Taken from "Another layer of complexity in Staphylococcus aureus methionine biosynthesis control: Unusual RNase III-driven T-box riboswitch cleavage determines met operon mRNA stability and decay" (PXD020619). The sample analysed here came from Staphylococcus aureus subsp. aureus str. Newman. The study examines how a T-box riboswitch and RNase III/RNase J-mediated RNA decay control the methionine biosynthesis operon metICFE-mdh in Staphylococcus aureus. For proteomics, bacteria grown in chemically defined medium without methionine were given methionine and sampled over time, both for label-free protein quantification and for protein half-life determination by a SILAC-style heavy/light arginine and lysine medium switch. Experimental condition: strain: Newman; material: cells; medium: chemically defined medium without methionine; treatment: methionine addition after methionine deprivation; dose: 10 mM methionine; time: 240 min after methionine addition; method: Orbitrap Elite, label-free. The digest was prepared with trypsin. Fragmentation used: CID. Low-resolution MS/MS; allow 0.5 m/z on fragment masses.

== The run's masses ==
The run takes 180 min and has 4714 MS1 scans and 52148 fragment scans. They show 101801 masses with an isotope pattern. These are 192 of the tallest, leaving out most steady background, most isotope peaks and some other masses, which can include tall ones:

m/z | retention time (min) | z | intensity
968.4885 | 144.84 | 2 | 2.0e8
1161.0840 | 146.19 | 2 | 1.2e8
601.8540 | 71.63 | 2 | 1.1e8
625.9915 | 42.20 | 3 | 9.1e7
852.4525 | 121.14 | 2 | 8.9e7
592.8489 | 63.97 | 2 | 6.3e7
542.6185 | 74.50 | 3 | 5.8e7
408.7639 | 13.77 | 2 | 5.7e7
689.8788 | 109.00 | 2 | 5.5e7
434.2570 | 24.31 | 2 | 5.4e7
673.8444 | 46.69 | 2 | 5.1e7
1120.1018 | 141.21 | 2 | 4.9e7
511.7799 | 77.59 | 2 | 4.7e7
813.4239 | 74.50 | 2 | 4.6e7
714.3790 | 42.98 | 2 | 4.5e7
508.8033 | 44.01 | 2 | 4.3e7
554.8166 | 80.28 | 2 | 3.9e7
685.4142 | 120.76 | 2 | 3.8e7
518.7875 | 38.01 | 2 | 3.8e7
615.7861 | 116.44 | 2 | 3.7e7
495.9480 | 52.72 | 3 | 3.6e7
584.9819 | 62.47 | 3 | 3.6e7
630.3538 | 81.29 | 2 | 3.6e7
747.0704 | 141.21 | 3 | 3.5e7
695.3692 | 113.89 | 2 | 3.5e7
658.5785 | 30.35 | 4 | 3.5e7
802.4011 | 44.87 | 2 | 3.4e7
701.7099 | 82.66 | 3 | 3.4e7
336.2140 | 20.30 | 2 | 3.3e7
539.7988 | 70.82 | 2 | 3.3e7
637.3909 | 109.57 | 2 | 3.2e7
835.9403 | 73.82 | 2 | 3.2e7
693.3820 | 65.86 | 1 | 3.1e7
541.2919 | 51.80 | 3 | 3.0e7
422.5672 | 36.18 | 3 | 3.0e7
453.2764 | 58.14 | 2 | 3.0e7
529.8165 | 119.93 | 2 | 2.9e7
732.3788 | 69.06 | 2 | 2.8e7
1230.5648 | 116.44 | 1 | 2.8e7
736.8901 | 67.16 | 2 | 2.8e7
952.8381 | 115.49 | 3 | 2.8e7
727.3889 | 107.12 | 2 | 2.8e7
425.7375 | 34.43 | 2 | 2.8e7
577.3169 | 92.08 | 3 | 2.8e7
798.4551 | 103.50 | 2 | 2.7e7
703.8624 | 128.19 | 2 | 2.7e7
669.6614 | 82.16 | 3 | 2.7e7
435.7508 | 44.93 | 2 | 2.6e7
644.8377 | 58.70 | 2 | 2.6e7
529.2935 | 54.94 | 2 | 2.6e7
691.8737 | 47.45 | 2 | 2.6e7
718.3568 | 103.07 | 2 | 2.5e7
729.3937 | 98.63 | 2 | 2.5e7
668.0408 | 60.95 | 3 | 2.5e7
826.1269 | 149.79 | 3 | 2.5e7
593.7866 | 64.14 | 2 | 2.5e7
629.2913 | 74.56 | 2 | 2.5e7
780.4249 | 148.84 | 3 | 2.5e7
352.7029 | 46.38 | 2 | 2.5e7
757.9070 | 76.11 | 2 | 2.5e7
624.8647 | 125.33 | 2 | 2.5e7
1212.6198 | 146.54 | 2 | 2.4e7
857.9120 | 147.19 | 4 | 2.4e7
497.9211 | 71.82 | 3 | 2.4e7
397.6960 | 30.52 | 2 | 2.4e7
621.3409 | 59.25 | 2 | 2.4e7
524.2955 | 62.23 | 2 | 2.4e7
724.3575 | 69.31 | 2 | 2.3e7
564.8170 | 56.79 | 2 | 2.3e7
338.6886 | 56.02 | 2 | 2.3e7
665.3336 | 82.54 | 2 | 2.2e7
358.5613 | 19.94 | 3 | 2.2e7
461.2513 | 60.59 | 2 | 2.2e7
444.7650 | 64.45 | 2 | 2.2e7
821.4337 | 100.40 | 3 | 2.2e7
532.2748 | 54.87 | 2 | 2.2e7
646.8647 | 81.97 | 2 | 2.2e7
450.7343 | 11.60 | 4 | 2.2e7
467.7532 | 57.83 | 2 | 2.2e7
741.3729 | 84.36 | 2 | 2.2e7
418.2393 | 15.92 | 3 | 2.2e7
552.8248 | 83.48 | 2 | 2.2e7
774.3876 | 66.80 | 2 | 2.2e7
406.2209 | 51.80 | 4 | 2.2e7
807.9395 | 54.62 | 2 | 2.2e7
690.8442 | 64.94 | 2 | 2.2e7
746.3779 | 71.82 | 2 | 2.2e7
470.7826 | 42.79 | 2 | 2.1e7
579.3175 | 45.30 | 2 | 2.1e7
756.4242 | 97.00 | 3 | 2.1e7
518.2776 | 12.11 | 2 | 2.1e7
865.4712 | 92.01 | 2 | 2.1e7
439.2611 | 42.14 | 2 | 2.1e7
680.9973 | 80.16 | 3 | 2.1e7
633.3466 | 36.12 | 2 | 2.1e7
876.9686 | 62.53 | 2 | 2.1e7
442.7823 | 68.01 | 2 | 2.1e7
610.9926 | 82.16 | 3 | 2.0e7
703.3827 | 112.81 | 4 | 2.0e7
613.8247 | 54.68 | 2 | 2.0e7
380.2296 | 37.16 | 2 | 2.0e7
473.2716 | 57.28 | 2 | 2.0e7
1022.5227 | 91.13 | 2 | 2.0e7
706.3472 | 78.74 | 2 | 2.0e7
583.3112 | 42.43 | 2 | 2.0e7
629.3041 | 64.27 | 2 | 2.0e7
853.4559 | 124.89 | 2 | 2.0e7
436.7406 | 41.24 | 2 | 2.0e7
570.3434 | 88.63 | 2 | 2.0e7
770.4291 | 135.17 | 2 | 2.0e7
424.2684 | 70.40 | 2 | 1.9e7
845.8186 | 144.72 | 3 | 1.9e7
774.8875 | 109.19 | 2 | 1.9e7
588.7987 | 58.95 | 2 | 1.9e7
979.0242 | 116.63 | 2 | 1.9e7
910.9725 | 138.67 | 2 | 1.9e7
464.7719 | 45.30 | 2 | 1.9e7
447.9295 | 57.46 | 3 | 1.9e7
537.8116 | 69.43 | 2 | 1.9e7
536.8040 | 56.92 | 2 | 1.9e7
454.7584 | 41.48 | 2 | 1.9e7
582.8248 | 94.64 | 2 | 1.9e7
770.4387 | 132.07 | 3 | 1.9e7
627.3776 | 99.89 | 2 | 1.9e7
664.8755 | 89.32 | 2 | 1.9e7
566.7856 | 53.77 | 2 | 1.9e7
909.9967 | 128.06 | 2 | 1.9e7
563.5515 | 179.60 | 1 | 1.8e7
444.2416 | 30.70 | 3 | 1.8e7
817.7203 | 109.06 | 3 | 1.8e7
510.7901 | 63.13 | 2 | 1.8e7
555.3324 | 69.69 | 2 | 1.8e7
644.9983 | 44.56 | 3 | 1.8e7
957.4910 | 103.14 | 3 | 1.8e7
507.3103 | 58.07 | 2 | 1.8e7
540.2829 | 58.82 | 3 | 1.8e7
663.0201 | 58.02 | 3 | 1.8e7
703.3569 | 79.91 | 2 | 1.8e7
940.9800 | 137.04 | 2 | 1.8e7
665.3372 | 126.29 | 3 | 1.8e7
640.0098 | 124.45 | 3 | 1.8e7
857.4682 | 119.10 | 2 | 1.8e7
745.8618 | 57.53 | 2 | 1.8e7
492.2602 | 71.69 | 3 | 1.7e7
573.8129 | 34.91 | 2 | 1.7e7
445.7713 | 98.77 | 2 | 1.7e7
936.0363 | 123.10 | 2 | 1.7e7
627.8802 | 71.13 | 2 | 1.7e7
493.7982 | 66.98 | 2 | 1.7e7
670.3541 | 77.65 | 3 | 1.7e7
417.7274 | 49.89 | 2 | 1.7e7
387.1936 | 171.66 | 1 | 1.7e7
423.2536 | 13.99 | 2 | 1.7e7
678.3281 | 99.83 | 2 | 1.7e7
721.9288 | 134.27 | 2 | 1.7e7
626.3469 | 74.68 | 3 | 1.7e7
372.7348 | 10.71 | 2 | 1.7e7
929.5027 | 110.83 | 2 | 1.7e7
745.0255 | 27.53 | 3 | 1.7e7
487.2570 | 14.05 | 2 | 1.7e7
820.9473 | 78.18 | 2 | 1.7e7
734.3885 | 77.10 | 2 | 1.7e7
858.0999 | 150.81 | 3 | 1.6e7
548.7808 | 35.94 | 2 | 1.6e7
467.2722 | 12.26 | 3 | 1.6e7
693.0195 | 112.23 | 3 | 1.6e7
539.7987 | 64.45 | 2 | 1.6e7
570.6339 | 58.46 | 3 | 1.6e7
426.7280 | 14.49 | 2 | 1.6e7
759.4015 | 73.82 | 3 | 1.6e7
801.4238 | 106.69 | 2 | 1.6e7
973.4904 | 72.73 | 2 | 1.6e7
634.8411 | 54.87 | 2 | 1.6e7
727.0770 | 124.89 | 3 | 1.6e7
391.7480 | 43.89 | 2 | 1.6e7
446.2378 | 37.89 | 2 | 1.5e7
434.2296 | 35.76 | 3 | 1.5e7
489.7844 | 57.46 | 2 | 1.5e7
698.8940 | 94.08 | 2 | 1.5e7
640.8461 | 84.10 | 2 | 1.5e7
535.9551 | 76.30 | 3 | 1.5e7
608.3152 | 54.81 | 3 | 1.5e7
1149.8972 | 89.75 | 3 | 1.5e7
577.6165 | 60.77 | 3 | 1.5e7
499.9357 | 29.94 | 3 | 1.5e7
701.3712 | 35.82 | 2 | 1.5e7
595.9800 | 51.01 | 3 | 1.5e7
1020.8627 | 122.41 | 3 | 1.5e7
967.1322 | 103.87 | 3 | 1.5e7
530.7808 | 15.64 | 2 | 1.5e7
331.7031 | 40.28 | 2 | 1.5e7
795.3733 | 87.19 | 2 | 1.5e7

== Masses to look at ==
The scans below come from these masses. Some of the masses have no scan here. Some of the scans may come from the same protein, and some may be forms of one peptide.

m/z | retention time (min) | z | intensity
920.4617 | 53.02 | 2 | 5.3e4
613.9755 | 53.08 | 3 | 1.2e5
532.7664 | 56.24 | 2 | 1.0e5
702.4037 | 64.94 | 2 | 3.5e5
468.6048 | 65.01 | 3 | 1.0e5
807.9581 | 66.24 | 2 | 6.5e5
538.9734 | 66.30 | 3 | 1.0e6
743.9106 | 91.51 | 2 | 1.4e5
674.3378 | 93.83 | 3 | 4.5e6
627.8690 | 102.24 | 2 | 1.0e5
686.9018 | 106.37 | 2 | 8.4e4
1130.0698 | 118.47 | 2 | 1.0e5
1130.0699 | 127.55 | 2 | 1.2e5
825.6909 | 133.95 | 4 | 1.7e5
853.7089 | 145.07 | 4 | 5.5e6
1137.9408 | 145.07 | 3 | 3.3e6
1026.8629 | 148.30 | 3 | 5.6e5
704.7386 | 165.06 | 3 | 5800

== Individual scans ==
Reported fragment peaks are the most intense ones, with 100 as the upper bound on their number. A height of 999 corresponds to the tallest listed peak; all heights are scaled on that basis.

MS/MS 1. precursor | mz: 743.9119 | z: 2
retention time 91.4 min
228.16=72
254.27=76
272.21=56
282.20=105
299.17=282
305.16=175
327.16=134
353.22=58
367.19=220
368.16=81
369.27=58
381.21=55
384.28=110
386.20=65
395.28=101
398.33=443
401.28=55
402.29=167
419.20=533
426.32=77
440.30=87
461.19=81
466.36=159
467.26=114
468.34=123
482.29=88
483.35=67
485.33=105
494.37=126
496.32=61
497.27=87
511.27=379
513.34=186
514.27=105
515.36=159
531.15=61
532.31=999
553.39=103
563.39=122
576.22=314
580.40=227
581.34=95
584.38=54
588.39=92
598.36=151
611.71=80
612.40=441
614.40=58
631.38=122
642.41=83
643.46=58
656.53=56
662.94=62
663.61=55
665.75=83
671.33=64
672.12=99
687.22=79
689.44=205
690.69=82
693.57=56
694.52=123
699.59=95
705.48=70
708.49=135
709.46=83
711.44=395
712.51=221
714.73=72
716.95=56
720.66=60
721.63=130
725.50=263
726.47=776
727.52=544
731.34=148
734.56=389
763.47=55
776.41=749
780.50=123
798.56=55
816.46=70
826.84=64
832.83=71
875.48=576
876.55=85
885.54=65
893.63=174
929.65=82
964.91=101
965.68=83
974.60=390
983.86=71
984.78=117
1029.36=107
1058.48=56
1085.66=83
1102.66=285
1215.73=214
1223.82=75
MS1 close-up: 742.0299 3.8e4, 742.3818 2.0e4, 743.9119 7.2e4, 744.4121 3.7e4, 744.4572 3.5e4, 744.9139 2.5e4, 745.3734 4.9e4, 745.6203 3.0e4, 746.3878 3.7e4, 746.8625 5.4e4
Peptide: [+57.0215]-LTLQVVSIDEQGK - unlikely
Source protein: Uncharacterized protein (NWMN_1746, A0A0H3KHB9), if the peptide is right
Ions assigned: 254.27 [b2-H2O], 272.21 [b2], 367.19 [b3-H2O], 461.19 [y4], 485.33 [a4], 496.32 [b4-NH3], 513.34 [b4], 576.22 [y5], 584.38 [a5], 612.40 [b5], 671.33 [y6-H2O], 689.44 [y6], 693.57 [b6-H2O], 694.52 [b6-NH3], 711.44 [b6], 712.51 [b6 isotope], 734.56 [p-H2O²⁺], 776.41 [y7], 780.50 [b7-H2O], 798.56 [b7], 875.48 [y8], 876.55 [y8 isotope], 893.63 [b8-H2O], 974.60 [y9], 1102.66 [y10], 1215.73 [y11]

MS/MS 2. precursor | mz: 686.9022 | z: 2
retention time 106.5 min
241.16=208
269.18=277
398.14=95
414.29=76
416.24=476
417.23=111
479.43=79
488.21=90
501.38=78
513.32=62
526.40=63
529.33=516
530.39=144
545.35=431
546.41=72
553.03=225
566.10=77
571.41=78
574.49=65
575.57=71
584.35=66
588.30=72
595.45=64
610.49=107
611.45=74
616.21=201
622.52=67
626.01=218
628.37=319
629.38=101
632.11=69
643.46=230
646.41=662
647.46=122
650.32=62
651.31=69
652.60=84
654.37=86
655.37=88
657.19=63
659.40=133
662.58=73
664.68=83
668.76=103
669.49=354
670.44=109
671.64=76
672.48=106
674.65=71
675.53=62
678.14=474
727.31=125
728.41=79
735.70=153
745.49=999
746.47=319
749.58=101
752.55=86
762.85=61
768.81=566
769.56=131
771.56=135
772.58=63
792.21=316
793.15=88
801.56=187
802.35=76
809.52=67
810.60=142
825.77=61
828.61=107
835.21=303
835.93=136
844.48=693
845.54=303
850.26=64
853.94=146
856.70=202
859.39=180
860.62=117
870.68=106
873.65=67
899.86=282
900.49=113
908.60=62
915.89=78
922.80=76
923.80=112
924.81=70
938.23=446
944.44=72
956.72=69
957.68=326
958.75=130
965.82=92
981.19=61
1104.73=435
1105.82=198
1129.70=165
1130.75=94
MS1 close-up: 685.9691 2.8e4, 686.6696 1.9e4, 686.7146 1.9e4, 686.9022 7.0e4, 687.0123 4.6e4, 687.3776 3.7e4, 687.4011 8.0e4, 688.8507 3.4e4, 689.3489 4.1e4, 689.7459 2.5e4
Peptide: [+26.0157]-EIFLVVTGANKR - possible; else [+26.0157]-EIFIVVTGANKR - possible
Source protein: Uncharacterized protein (NWMN_1746, A0A0H3KHB9), if the peptide is right
Ions assigned (best match): 241.16 [a2], 269.18 [b2], 398.14 [b3-H2O], 416.24 [b3], 479.43 [y9²⁺], 488.21 [y4], 501.38 [a4], 529.33 [b4], 530.39 [b4 isotope], 545.35 [y5], 546.41 [y5 isotope], 553.03 [y10²⁺], 610.49 [b5-H2O], 628.37 [b5], 646.41 [y6], 647.46 [y6 isotope], 678.14 [p-H2O²⁺], 745.49 [y7], 746.47 [y7 isotope], 810.60 [b7-H2O], 828.61 [b7], 844.48 [y8], 845.54 [y8 isotope], 956.72 [b9], 957.68 [y9], 958.75 [y9 isotope], 1104.73 [y10], 1105.82 [y10 isotope]

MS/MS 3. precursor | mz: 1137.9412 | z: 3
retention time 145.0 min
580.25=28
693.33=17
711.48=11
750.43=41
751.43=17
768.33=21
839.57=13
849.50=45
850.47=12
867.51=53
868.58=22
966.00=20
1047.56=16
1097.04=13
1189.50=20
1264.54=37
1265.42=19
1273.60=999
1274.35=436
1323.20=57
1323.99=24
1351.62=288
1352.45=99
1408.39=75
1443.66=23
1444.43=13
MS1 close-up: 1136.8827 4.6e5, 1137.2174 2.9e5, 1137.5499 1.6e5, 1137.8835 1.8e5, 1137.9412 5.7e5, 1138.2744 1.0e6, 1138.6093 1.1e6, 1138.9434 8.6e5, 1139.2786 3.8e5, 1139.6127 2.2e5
Peptide: SYFEALGVPAGQVYPIAYEKDAIELIADKIK - probable
Source protein: Uncharacterized protein (NWMN_1746, A0A0H3KHB9)
Ions assigned: 580.25 [b5-H2O], 750.43 [b7-H2O], 751.43 [b7-H2O isotope], 768.33 [b7], 867.51 [b8], 868.58 [b8 isotope], 966.00 [y17²⁺], 1189.50 [y21²⁺], 1273.60 [y23²⁺], 1323.20 [y24²⁺], 1351.62 [y25²⁺], 1443.66 [y27²⁺]

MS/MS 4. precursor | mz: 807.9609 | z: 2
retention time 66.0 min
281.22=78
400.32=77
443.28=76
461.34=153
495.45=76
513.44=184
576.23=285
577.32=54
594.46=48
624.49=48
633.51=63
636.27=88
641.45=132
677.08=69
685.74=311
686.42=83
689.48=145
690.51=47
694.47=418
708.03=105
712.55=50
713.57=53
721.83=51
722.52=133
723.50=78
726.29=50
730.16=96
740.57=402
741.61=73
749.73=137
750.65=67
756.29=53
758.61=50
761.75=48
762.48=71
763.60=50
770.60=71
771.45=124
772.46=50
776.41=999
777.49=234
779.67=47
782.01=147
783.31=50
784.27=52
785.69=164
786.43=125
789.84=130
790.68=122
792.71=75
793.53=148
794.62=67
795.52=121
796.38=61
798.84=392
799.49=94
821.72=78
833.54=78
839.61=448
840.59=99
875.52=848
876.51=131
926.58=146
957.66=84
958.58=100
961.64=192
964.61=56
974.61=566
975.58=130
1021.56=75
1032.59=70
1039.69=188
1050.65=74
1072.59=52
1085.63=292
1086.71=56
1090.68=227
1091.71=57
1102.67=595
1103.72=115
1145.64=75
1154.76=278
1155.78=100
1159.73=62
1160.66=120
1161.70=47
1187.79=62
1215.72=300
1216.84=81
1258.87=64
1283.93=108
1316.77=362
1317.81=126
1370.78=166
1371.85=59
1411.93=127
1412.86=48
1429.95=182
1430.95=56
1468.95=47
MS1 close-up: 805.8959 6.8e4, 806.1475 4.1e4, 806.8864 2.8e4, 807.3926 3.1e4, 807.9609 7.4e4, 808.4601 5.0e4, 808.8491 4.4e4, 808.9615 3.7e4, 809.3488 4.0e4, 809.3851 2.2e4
Peptide: GKLTLQVVSIDEQGK - confident
Source protein: Uncharacterized protein (NWMN_1746, A0A0H3KHB9)
Ions assigned: 281.22 [b3-H2O], 400.32 [b4], 443.28 [y4-H2O], 461.34 [y4], 495.45 [b5-H2O], 513.44 [b5], 576.23 [y5], 577.32 [y5 isotope], 624.49 [b6-NH3], 641.45 [b6], 689.48 [y6], 690.51 [y6 isotope], 712.55 [a7], 722.52 [b7-H2O], 740.57 [b7], 741.61 [b7 isotope], 776.41 [y7], 777.49 [y7 isotope], 779.67 [y14²⁺], 798.84 [p-H2O²⁺], 821.72 [b8-H2O], 839.61 [b8], 840.59 [b8 isotope], 875.52 [y8], 876.51 [y8 isotope], 926.58 [b9], 974.61 [y9], 975.58 [y9 isotope], 1039.69 [b10], 1085.63 [y10-NH3], 1086.71 [y10-NH3 isotope], 1102.67 [y10], 1103.72 [y10 isotope], 1154.76 [b11], 1155.78 [b11 isotope], 1215.72 [y11], 1216.84 [y11 isotope], 1283.93 [b12], 1316.77 [y12], 1317.81 [y12 isotope], 1411.93 [b13], 1429.95 [y13], 1430.95 [y13 isotope], 1468.95 [b14]

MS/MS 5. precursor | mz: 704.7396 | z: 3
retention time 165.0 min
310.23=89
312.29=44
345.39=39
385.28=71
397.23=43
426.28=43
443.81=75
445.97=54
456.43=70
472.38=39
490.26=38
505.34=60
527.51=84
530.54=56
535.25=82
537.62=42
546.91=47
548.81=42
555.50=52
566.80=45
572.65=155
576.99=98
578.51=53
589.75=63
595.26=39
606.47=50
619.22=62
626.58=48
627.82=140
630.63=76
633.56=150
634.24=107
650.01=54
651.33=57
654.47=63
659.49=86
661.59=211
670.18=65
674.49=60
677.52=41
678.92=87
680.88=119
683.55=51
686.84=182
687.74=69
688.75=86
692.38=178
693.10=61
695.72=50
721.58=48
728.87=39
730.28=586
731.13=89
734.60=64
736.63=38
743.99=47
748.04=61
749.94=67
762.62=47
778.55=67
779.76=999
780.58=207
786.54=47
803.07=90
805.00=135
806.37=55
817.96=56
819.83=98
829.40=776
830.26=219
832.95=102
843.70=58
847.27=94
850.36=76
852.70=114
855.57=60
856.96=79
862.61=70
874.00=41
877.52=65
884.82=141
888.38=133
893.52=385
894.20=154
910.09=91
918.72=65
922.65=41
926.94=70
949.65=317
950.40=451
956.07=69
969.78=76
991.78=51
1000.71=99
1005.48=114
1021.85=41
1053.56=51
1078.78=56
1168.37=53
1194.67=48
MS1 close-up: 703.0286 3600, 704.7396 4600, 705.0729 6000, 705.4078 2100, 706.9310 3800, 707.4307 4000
Peptide: LTLQVVSIDEQGKLNVSIR - confident
Source protein: Uncharacterized protein (NWMN_1746, A0A0H3KHB9)
Ions assigned: 310.23 [b3-H2O], 572.65 [y10²⁺], 633.56 [b12-H2O²⁺ or y17³⁺], 654.47 [b6], 686.84 [y12²⁺], 730.28 [y13²⁺], 779.76 [y14²⁺], 819.83 [b15²⁺ or y15-H2O²⁺], 829.40 [y7], 830.26 [y7 isotope], 949.65 [y17²⁺]

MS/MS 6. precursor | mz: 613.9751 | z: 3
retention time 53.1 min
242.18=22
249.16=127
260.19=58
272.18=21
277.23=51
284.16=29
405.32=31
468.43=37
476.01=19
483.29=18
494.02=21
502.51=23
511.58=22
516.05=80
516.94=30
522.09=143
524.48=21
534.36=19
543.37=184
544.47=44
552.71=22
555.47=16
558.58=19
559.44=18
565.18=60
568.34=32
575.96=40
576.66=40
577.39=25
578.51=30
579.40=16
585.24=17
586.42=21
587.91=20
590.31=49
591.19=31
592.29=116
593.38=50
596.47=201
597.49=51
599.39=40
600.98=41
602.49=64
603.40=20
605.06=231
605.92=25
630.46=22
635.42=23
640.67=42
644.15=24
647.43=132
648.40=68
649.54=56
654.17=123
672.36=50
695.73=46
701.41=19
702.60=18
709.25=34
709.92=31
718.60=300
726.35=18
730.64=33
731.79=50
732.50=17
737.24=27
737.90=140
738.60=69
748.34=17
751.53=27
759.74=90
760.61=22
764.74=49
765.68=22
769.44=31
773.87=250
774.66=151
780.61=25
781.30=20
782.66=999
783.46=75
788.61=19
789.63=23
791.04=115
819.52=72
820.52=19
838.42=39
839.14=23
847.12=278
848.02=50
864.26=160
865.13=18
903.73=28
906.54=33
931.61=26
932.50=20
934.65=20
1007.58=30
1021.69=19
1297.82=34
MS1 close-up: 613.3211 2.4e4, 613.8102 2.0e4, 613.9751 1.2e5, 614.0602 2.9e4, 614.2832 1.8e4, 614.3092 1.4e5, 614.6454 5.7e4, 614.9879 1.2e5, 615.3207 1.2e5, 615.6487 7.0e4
Peptide: LYQENGKTSFEPADLK - confident
Source protein: Uncharacterized protein (NWMN_1746, A0A0H3KHB9)
Ions assigned: 249.16 [a2], 260.19 [y2], 277.23 [b2], 405.32 [b3], 522.09 [y14³⁺], 543.37 [y5], 544.47 [y5 isotope], 568.34 [y10²⁺], 654.17 [y12²⁺], 672.36 [y6], 718.60 [y13²⁺], 773.87 [y14-H2O²⁺ or y14-NH3²⁺], 782.66 [y14²⁺], 791.04 [b14²⁺], 819.52 [y7], 820.52 [y7 isotope], 864.26 [y15²⁺], 906.54 [y8], 1007.58 [y9]

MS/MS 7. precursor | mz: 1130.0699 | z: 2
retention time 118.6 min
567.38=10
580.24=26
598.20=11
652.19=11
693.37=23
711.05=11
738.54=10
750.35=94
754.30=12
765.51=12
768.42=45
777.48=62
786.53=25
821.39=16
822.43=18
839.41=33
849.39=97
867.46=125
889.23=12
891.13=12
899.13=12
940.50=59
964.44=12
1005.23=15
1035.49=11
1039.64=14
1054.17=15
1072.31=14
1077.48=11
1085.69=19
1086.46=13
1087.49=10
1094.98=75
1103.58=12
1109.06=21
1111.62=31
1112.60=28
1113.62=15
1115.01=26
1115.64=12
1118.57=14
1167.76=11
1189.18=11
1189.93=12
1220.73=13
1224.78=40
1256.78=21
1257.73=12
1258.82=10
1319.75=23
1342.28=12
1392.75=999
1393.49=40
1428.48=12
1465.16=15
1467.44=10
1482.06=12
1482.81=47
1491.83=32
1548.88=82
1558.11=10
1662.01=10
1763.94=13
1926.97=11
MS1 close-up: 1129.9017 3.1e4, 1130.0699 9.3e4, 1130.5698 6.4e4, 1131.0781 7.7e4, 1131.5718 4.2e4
Peptide: SYFEALGVPAGQVYPIAYE[+57.0215]K - possible; else SYFEALGVPAGQVYPIAYEK[+57.0215] - unlikely
Source protein: Uncharacterized protein (NWMN_1746, A0A0H3KHB9), if the peptide is right
Ions assigned (best match): 567.38 [y4], 580.24 [b5-H2O], 693.37 [b6-H2O], 750.35 [b7-H2O], 768.42 [b7], 777.48 [y6], 839.41 [a8], 849.39 [b8-H2O], 867.46 [b8], 940.50 [y7], 1039.64 [y8], 1224.78 [y10], 1319.75 [b13], 1392.75 [y12], 1482.81 [b14], 1491.83 [y13], 1548.88 [y14]

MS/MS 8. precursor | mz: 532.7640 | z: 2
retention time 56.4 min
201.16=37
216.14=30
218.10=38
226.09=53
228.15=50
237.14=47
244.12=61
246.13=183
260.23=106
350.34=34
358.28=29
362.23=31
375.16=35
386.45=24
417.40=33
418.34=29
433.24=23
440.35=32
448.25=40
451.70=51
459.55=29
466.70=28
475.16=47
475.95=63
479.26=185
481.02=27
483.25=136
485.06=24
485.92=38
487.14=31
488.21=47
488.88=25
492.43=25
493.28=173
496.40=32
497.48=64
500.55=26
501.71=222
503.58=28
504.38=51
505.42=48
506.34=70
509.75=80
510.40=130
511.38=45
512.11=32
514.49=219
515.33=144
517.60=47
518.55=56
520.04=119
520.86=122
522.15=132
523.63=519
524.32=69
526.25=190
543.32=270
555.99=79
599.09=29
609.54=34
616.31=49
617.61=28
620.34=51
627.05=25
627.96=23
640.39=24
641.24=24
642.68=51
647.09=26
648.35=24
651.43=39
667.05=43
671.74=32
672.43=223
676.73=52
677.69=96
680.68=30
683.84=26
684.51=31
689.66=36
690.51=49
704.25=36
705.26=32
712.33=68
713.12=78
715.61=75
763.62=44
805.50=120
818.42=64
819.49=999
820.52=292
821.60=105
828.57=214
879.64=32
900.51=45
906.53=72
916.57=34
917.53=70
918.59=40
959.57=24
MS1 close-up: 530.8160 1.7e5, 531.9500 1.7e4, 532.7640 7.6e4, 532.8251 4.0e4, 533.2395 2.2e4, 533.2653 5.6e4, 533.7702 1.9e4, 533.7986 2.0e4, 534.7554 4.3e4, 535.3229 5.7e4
Against scan 6, this peptide measures about 775.39 Da lighter. Shared peaks include scan 6's y2, y5, y6, y7 and y8.
Peptide: [+57.0215]-TSFEPADLK - likely
Source protein: Uncharacterized protein (NWMN_1746, A0A0H3KHB9), if the peptide is right
Ions assigned: 218.10 [a2], 228.15 [b2-H2O], 246.13 [b2], 260.23 [y2], 522.15 [b4], 523.63 [p-H2O²⁺], 526.25 [y5-NH3], 543.32 [y5], 672.43 [y6], 805.50 [b7], 819.49 [y7], 820.52 [y7 isotope], 900.51 [b8-H2O], 906.53 [y8]

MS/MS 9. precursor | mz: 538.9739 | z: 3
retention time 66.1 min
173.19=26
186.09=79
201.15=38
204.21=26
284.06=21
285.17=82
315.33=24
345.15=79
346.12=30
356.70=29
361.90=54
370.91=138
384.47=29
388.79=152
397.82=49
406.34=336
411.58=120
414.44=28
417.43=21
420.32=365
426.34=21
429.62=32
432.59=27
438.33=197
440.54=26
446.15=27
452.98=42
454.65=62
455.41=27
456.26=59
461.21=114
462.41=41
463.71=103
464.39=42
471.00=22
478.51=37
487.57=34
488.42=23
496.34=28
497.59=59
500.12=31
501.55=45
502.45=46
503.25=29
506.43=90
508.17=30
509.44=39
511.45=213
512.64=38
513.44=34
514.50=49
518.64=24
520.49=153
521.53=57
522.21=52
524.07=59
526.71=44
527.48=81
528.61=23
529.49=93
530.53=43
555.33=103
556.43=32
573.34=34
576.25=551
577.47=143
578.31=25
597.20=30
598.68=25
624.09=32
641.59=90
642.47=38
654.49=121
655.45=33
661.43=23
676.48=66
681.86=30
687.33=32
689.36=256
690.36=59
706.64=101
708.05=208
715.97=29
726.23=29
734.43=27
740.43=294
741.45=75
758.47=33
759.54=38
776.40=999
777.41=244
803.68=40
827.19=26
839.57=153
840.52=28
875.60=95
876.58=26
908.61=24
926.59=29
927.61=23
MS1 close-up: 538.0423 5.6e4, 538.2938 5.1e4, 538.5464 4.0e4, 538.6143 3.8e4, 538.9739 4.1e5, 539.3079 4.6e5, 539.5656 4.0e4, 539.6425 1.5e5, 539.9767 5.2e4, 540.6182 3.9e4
Same neutral mass as scan 4, in a different charge state and at about the same time. Recurring here: scan 4's b7, b8, b9, y4, y5, y6, y7 and y8.
Peptide: GKLTLQVVSIDEQGK - confident
Source protein: Uncharacterized protein (NWMN_1746, A0A0H3KHB9)
Ions assigned: 204.21 [y2], 370.91 [b7²⁺], 388.79 [y7²⁺], 420.32 [b8²⁺], 438.33 [y8²⁺], 461.21 [y4], 463.71 [b9²⁺], 496.34 [b5-NH3], 511.45 [b10-H2O²⁺], 520.49 [b10²⁺], 576.25 [y5], 689.36 [y6], 690.36 [y6 isotope], 706.64 [b13²⁺ or y13-H2O²⁺], 740.43 [b7], 741.45 [b7 isotope], 776.40 [y7], 777.41 [y7 isotope], 839.57 [b8], 840.52 [b8 isotope], 875.60 [y8], 876.58 [y8 isotope], 926.59 [b9]

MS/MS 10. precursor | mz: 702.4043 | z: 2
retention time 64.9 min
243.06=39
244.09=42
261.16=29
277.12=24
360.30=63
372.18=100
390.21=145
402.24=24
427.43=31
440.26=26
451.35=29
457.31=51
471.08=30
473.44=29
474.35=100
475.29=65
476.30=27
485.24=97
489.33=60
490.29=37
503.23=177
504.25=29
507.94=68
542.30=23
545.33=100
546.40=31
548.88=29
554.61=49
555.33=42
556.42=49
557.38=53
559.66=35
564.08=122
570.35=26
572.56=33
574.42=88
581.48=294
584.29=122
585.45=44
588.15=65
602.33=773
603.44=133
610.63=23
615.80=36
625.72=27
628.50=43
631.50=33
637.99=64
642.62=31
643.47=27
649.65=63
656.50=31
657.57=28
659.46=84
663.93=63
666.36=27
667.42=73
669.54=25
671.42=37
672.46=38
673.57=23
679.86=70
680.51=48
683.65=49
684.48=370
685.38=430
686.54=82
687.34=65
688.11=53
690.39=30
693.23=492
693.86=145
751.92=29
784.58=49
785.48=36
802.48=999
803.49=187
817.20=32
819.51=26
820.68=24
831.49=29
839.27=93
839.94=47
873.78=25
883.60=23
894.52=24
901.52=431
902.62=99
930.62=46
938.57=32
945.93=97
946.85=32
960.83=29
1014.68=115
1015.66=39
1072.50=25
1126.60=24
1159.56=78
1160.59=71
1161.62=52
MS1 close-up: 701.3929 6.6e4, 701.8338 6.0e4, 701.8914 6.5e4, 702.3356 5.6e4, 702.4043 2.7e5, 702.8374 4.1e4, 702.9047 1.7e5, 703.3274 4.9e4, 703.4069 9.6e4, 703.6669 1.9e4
Peptide: EIFLVVTGANK[+57.0215]R - possible; else EIFIVVTGANK[+57.0215]R - possible
Source protein: Uncharacterized protein (NWMN_1746, A0A0H3KHB9)
Ions assigned (best match): 243.06 [b2], 360.30 [y2], 372.18 [b3-H2O], 390.21 [b3], 457.31 [y3-NH3], 474.35 [y3], 485.24 [b4-H2O], 503.23 [b4], 504.25 [b4 isotope], 545.33 [y4], 546.40 [y4 isotope], 574.42 [a5], 581.48 [y10²⁺], 584.29 [y5-H2O or b5-H2O], 602.33 [y5 or b5], 685.38 [y6-H2O], 686.54 [y6-H2O isotope], 693.23 [p-H2O²⁺], 802.48 [y7], 803.49 [y7 isotope], 883.60 [y8-H2O], 901.52 [y8], 902.62 [y8 isotope], 930.62 [b9], 1014.68 [y9], 1015.66 [y9 isotope]

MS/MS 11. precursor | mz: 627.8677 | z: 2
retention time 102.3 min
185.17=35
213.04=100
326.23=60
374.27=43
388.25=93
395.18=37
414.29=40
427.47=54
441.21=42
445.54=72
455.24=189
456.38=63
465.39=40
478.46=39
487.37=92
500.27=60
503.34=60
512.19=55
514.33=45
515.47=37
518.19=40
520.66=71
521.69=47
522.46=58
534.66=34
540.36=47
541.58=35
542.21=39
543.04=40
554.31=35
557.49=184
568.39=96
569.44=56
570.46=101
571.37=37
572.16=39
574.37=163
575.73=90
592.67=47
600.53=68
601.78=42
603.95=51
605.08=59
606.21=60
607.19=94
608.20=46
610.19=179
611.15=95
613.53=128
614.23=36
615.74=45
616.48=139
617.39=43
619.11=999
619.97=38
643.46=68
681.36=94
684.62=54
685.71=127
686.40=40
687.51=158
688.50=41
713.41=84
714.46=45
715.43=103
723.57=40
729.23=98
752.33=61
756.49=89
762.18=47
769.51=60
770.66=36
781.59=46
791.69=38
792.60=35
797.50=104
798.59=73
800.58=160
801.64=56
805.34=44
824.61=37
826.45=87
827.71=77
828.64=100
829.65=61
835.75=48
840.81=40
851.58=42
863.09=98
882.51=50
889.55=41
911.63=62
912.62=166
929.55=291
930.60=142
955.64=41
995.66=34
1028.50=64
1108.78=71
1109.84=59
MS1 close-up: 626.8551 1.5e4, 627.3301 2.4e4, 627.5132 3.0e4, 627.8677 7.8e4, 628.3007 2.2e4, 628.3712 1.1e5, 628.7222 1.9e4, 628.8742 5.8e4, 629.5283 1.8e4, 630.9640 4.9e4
Peptide: [+26.0157]-DAIELIADKIK - probable
Source protein: Uncharacterized protein (NWMN_1746, A0A0H3KHB9)
Ions assigned: 185.17 [a2], 213.04 [b2], 326.23 [b3], 388.25 [y3], 455.24 [b4], 456.38 [b4 isotope], 503.34 [y4], 540.36 [a5], 557.49 [y10²⁺], 568.39 [b5], 574.37 [y5], 619.11 [p-H2O²⁺], 681.36 [b6], 687.51 [y6], 688.50 [y6 isotope], 800.58 [y7], 801.64 [y7 isotope], 911.63 [y8-H2O], 912.62 [y8-NH3], 929.55 [y8], 930.60 [y8 isotope], 995.66 [b9], 1108.78 [b10], 1109.84 [b10 isotope]

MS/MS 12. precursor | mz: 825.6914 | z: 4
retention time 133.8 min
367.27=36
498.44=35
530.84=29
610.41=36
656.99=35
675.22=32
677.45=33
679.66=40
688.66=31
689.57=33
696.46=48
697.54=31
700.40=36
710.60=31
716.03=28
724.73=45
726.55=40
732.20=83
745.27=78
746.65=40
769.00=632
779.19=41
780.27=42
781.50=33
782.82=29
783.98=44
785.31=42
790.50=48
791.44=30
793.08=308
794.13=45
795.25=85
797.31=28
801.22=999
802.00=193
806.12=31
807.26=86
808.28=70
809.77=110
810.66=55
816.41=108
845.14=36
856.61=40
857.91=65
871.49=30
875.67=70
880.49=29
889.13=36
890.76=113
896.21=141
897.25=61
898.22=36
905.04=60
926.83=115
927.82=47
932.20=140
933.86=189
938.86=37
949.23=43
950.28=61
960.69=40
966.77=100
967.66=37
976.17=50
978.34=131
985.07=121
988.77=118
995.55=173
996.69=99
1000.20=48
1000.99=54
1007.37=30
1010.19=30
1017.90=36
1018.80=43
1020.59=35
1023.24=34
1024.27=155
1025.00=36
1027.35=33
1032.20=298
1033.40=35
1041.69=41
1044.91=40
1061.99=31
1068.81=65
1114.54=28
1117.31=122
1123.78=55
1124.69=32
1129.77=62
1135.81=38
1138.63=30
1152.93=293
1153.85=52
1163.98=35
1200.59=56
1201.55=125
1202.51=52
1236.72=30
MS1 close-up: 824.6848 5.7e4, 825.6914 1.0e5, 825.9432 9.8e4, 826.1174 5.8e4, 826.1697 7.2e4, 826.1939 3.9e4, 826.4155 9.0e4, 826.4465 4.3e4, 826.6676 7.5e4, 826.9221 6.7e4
Peptide: KSYFEALGVPAGQVYPIAYEKDAIELIADK with an M+1 precursor - unlikely
Source protein: Uncharacterized protein (NWMN_1746, A0A0H3KHB9), if the peptide is right
Ions assigned: 769.00 [y21³⁺], 801.22 [y7], 809.77 [b22³⁺], 896.21 [b8], 897.25 [b8 isotope], 926.83 [y16²⁺], 978.34 [b9-NH3], 995.55 [b9], 996.69 [b9 isotope], 1152.93 [y21²⁺]

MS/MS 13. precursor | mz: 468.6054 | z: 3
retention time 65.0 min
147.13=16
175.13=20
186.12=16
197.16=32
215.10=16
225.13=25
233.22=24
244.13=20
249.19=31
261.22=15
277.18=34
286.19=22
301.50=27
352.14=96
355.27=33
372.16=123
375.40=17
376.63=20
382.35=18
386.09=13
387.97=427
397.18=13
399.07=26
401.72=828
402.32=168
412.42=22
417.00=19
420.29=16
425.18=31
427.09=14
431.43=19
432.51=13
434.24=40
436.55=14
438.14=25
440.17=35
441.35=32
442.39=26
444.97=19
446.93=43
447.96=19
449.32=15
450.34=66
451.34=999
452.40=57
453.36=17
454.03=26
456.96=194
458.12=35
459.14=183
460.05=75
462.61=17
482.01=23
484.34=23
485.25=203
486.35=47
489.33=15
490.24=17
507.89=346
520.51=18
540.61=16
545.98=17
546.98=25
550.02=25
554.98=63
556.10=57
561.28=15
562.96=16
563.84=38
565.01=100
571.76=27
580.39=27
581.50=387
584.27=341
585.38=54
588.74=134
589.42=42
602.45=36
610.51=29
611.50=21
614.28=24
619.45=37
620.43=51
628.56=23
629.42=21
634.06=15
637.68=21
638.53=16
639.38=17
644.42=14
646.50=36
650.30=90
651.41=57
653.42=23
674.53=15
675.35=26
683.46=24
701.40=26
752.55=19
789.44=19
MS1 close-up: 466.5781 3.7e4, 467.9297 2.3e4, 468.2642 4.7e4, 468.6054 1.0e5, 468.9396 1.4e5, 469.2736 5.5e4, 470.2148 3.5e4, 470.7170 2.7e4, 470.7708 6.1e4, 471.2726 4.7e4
Peptide: EIFLVVTGANK[+57.0215]R - unlikely; else EIFIVVTGANK[+57.0215]R - unlikely
Source protein: Uncharacterized protein (NWMN_1746, A0A0H3KHB9), if the peptide is right
Ions assigned (best match): 352.14 [y6²⁺], 372.16 [b3-H2O], 387.97 [y10³⁺], 401.72 [y7²⁺ or b7²⁺], 451.34 [y8²⁺], 456.96 [b9-H2O²⁺], 485.25 [b4-H2O], 486.35 [b4-H2O isotope], 507.89 [y9²⁺], 581.50 [y10²⁺], 584.27 [y5-H2O or b5-H2O], 701.40 [b6]

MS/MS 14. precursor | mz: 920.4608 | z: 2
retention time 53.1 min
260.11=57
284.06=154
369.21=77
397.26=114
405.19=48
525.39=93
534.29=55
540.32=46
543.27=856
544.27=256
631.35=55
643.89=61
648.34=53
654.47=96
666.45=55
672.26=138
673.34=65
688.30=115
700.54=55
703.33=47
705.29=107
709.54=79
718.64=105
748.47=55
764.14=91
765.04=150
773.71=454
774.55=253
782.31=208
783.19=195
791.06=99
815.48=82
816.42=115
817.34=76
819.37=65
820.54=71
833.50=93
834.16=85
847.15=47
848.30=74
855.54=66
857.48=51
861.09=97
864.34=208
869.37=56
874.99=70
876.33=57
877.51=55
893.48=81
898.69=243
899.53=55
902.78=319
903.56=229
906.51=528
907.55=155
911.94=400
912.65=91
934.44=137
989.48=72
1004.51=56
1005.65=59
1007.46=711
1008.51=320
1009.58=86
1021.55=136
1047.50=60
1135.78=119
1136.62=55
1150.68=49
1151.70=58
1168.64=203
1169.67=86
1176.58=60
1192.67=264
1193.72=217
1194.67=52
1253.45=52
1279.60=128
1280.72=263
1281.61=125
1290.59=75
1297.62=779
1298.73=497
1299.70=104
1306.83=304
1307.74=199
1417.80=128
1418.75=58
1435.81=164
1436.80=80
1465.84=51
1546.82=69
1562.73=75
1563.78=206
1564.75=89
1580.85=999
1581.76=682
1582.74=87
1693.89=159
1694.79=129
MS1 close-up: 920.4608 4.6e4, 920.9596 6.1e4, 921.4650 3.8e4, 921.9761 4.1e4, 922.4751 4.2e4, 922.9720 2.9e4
Same neutral mass as scan 6, in a different charge state and at about the same time. The peaks in common include that scan's b3, b14²⁺, y5, y6, y7, y8, y9 and y13²⁺.
Peptide: LYQENGKTSFEPADLK - confident
Source protein: Uncharacterized protein (NWMN_1746, A0A0H3KHB9)
Ions assigned: 405.19 [b3], 525.39 [y5-H2O], 534.29 [b4], 543.27 [y5], 544.27 [y5 isotope], 631.35 [b5-NH3], 648.34 [b5], 672.26 [y6], 673.34 [y6 isotope], 688.30 [b6-NH3], 705.29 [b6], 718.64 [y13²⁺], 791.06 [b14²⁺], 815.48 [b7-H2O], 816.42 [b7-NH3], 817.34 [b7-NH3 isotope], 819.37 [y7], 833.50 [b7], 906.51 [y8], 907.55 [y8 isotope], 911.94 [p-H2O²⁺], 934.44 [b8], 989.48 [y9-H2O], 1004.51 [b9-NH3], 1007.46 [y9], 1008.51 [y9 isotope], 1021.55 [b9], 1135.78 [y10], 1136.62 [y10 isotope], 1150.68 [b10-H2O], 1151.70 [b10-NH3], 1168.64 [b10], 1169.67 [b10 isotope], 1192.67 [y11], 1193.72 [y11 isotope], 1279.60 [b11-H2O], 1280.72 [b11-NH3], 1281.61 [b11-NH3 isotope], 1297.62 [b11], 1298.73 [b11 isotope], 1306.83 [y12], 1307.74 [y12 isotope], 1417.80 [y13-H2O], 1435.81 [y13], 1436.80 [y13 isotope], 1465.84 [b13], 1546.82 [y14-NH3], 1562.73 [b14-H2O], 1563.78 [y14], 1564.75 [y14 isotope], 1580.85 [b14], 1581.76 [b14 isotope], 1693.89 [b15], 1694.79 [b15 isotope]

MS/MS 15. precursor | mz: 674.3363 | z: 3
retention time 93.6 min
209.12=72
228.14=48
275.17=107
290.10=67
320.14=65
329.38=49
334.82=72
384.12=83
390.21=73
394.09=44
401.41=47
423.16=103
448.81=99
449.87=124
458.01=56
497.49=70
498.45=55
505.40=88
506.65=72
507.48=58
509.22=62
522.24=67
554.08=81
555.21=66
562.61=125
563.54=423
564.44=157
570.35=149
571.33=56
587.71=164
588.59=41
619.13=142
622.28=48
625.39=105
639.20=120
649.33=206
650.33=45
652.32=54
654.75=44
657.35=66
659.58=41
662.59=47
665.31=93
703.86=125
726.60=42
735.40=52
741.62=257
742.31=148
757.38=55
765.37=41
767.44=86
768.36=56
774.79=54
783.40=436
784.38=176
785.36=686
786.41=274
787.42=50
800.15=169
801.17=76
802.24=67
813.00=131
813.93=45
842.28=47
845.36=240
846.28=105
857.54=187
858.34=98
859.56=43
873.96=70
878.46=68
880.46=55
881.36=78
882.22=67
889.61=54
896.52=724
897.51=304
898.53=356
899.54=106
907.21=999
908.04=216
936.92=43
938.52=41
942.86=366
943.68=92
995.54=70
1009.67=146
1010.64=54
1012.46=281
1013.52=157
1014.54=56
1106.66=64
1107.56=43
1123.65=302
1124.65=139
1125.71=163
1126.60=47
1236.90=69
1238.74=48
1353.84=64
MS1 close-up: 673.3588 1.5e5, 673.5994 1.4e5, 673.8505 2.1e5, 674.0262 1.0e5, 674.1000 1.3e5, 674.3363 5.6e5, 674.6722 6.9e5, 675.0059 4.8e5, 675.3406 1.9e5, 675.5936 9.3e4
Peptide: HAVDFSQINILDYDDKK - confident
Source protein: Uncharacterized protein (NWMN_1746, A0A0H3KHB9)
Ions assigned: 209.12 [b2], 275.17 [y2], 334.82 [y5²⁺], 423.16 [b4], 448.81 [y7²⁺], 449.87 [b8²⁺], 505.40 [y4 or y8²⁺], 562.61 [y9²⁺], 563.54 [b10²⁺], 570.35 [b5], 571.33 [b5 isotope], 619.13 [y10²⁺], 657.35 [b6], 726.60 [y12²⁺], 765.37 [y6-H2O], 767.44 [b7-H2O], 783.40 [y6], 784.38 [y6 isotope], 785.36 [b7], 786.41 [b7 isotope], 800.15 [y13²⁺], 857.54 [y14²⁺], 873.96 [b15²⁺], 878.46 [y7-H2O], 880.46 [b8-H2O], 896.52 [y7], 897.51 [y7 isotope], 898.53 [b8], 899.54 [b8 isotope], 907.21 [y15²⁺], 942.86 [y16²⁺], 995.54 [b9-NH3], 1009.67 [y8], 1010.64 [y8 isotope], 1012.46 [b9], 1013.52 [b9 isotope], 1106.66 [y9-NH3], 1107.56 [y9-NH3 isotope], 1123.65 [y9], 1124.65 [y9 isotope], 1125.71 [b10], 1126.60 [b10 isotope], 1238.74 [b11], 1353.84 [b12]

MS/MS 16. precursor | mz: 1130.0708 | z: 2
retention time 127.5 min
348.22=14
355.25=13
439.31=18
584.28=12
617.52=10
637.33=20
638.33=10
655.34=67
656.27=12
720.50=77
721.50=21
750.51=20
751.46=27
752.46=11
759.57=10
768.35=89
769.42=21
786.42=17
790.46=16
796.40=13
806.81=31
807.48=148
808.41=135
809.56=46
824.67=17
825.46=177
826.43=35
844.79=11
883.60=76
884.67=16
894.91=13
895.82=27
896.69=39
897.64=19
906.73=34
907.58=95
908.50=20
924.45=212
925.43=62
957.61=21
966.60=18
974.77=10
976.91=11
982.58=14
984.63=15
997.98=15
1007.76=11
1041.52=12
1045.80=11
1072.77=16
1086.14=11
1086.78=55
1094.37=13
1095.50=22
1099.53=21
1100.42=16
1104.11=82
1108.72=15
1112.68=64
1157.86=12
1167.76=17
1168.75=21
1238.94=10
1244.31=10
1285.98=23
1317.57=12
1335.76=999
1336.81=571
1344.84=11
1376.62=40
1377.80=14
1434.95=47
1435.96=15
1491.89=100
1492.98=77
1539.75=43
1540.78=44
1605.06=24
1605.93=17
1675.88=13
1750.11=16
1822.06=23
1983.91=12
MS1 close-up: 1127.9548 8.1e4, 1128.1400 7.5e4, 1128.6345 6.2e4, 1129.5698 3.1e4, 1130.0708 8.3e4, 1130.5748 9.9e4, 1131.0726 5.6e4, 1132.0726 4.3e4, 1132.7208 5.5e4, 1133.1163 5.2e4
Peptide: [+57.0215]-SYFEALGVPAGQVYPIAYEK - possible; else SYFE[+57.0215]ALGVPAGQVYPIAYEK - unlikely
Source protein: Uncharacterized protein (NWMN_1746, A0A0H3KHB9), if the peptide is right
Ions assigned (best match): 655.34 [b5], 656.27 [b5 isotope], 720.50 [y6], 721.50 [y6 isotope], 751.46 [b6-NH3], 752.46 [b6-NH3 isotope], 768.35 [b6], 769.42 [b6 isotope], 807.48 [b7-H2O], 825.46 [b7], 826.43 [b7 isotope], 883.60 [y7], 884.67 [y7 isotope], 896.69 [a8], 906.73 [b8-H2O], 907.58 [b8-NH3], 908.50 [b8-NH3 isotope], 924.45 [b8], 925.43 [b8 isotope], 1335.76 [y12], 1336.81 [y12 isotope], 1376.62 [b13], 1377.80 [b13 isotope], 1434.95 [y13], 1435.96 [y13 isotope], 1491.89 [y14], 1492.98 [y14 isotope], 1539.75 [b14], 1540.78 [b14 isotope], 1605.06 [y15], 1605.93 [y15 isotope]

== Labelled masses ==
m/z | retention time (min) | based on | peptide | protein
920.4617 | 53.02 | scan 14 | LYQENGKTSFEPADLK | Uncharacterized protein (A0A0H3KHB9)
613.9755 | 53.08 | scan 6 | LYQENGKTSFEPADLK | Uncharacterized protein (A0A0H3KHB9)
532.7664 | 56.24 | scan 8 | [+57.0215]-TSFEPADLK (uncertain) | Uncharacterized protein (A0A0H3KHB9), if the peptide is right
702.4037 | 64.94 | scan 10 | EIFLVVTGANK[+57.0215]R (I or L uncertain) | Uncharacterized protein (A0A0H3KHB9)
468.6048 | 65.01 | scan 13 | EIFLVVTGANK[+57.0215]R (only a guess) | Uncharacterized protein (A0A0H3KHB9), if the peptide is right
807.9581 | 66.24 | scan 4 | GKLTLQVVSIDEQGK | Uncharacterized protein (A0A0H3KHB9)
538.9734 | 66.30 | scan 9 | GKLTLQVVSIDEQGK | Uncharacterized protein (A0A0H3KHB9)
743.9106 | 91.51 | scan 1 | [+57.0215]-LTLQVVSIDEQGK (only a guess) | Uncharacterized protein (A0A0H3KHB9), if the peptide is right
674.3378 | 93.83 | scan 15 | HAVDFSQINILDYDDKK | Uncharacterized protein (A0A0H3KHB9)
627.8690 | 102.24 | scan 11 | [+26.0157]-DAIELIADKIK | Uncharacterized protein (A0A0H3KHB9)
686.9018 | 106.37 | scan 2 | [+26.0157]-EIFLVVTGANKR (only a guess) | Uncharacterized protein (A0A0H3KHB9), if the peptide is right
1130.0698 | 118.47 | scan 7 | SYFEALGVPAGQVYPIAYE[+57.0215]K (uncertain) | Uncharacterized protein (A0A0H3KHB9), if the peptide is right
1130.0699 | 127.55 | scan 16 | [+57.0215]-SYFEALGVPAGQVYPIAYEK (uncertain) | Uncharacterized protein (A0A0H3KHB9), if the peptide is right
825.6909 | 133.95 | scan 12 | KSYFEALGVPAGQVYPIAYEKDAIELIADK with an M+1 precursor (only a guess) | Uncharacterized protein (A0A0H3KHB9), if the peptide is right
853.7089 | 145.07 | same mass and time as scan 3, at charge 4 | SYFEALGVPAGQVYPIAYEKDAIELIADKIK | Uncharacterized protein (A0A0H3KHB9)
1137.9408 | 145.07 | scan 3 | SYFEALGVPAGQVYPIAYEKDAIELIADKIK | Uncharacterized protein (A0A0H3KHB9)
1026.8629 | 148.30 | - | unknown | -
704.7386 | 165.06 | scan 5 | LTLQVVSIDEQGKLNVSIR | Uncharacterized protein (A0A0H3KHB9)

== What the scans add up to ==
- Scans 3, 4, 5, 6, 9, 10, 11, 14 and 15: 7 peptides of Uncharacterized protein (NWMN_1746, A0A0H3KHB9). These scans cover residues 56-103, 109-129, 137-148 and 154-169 of its 199 residues. Scans 1, 2, 7, 8, 12, 13 and 16 may belong here too.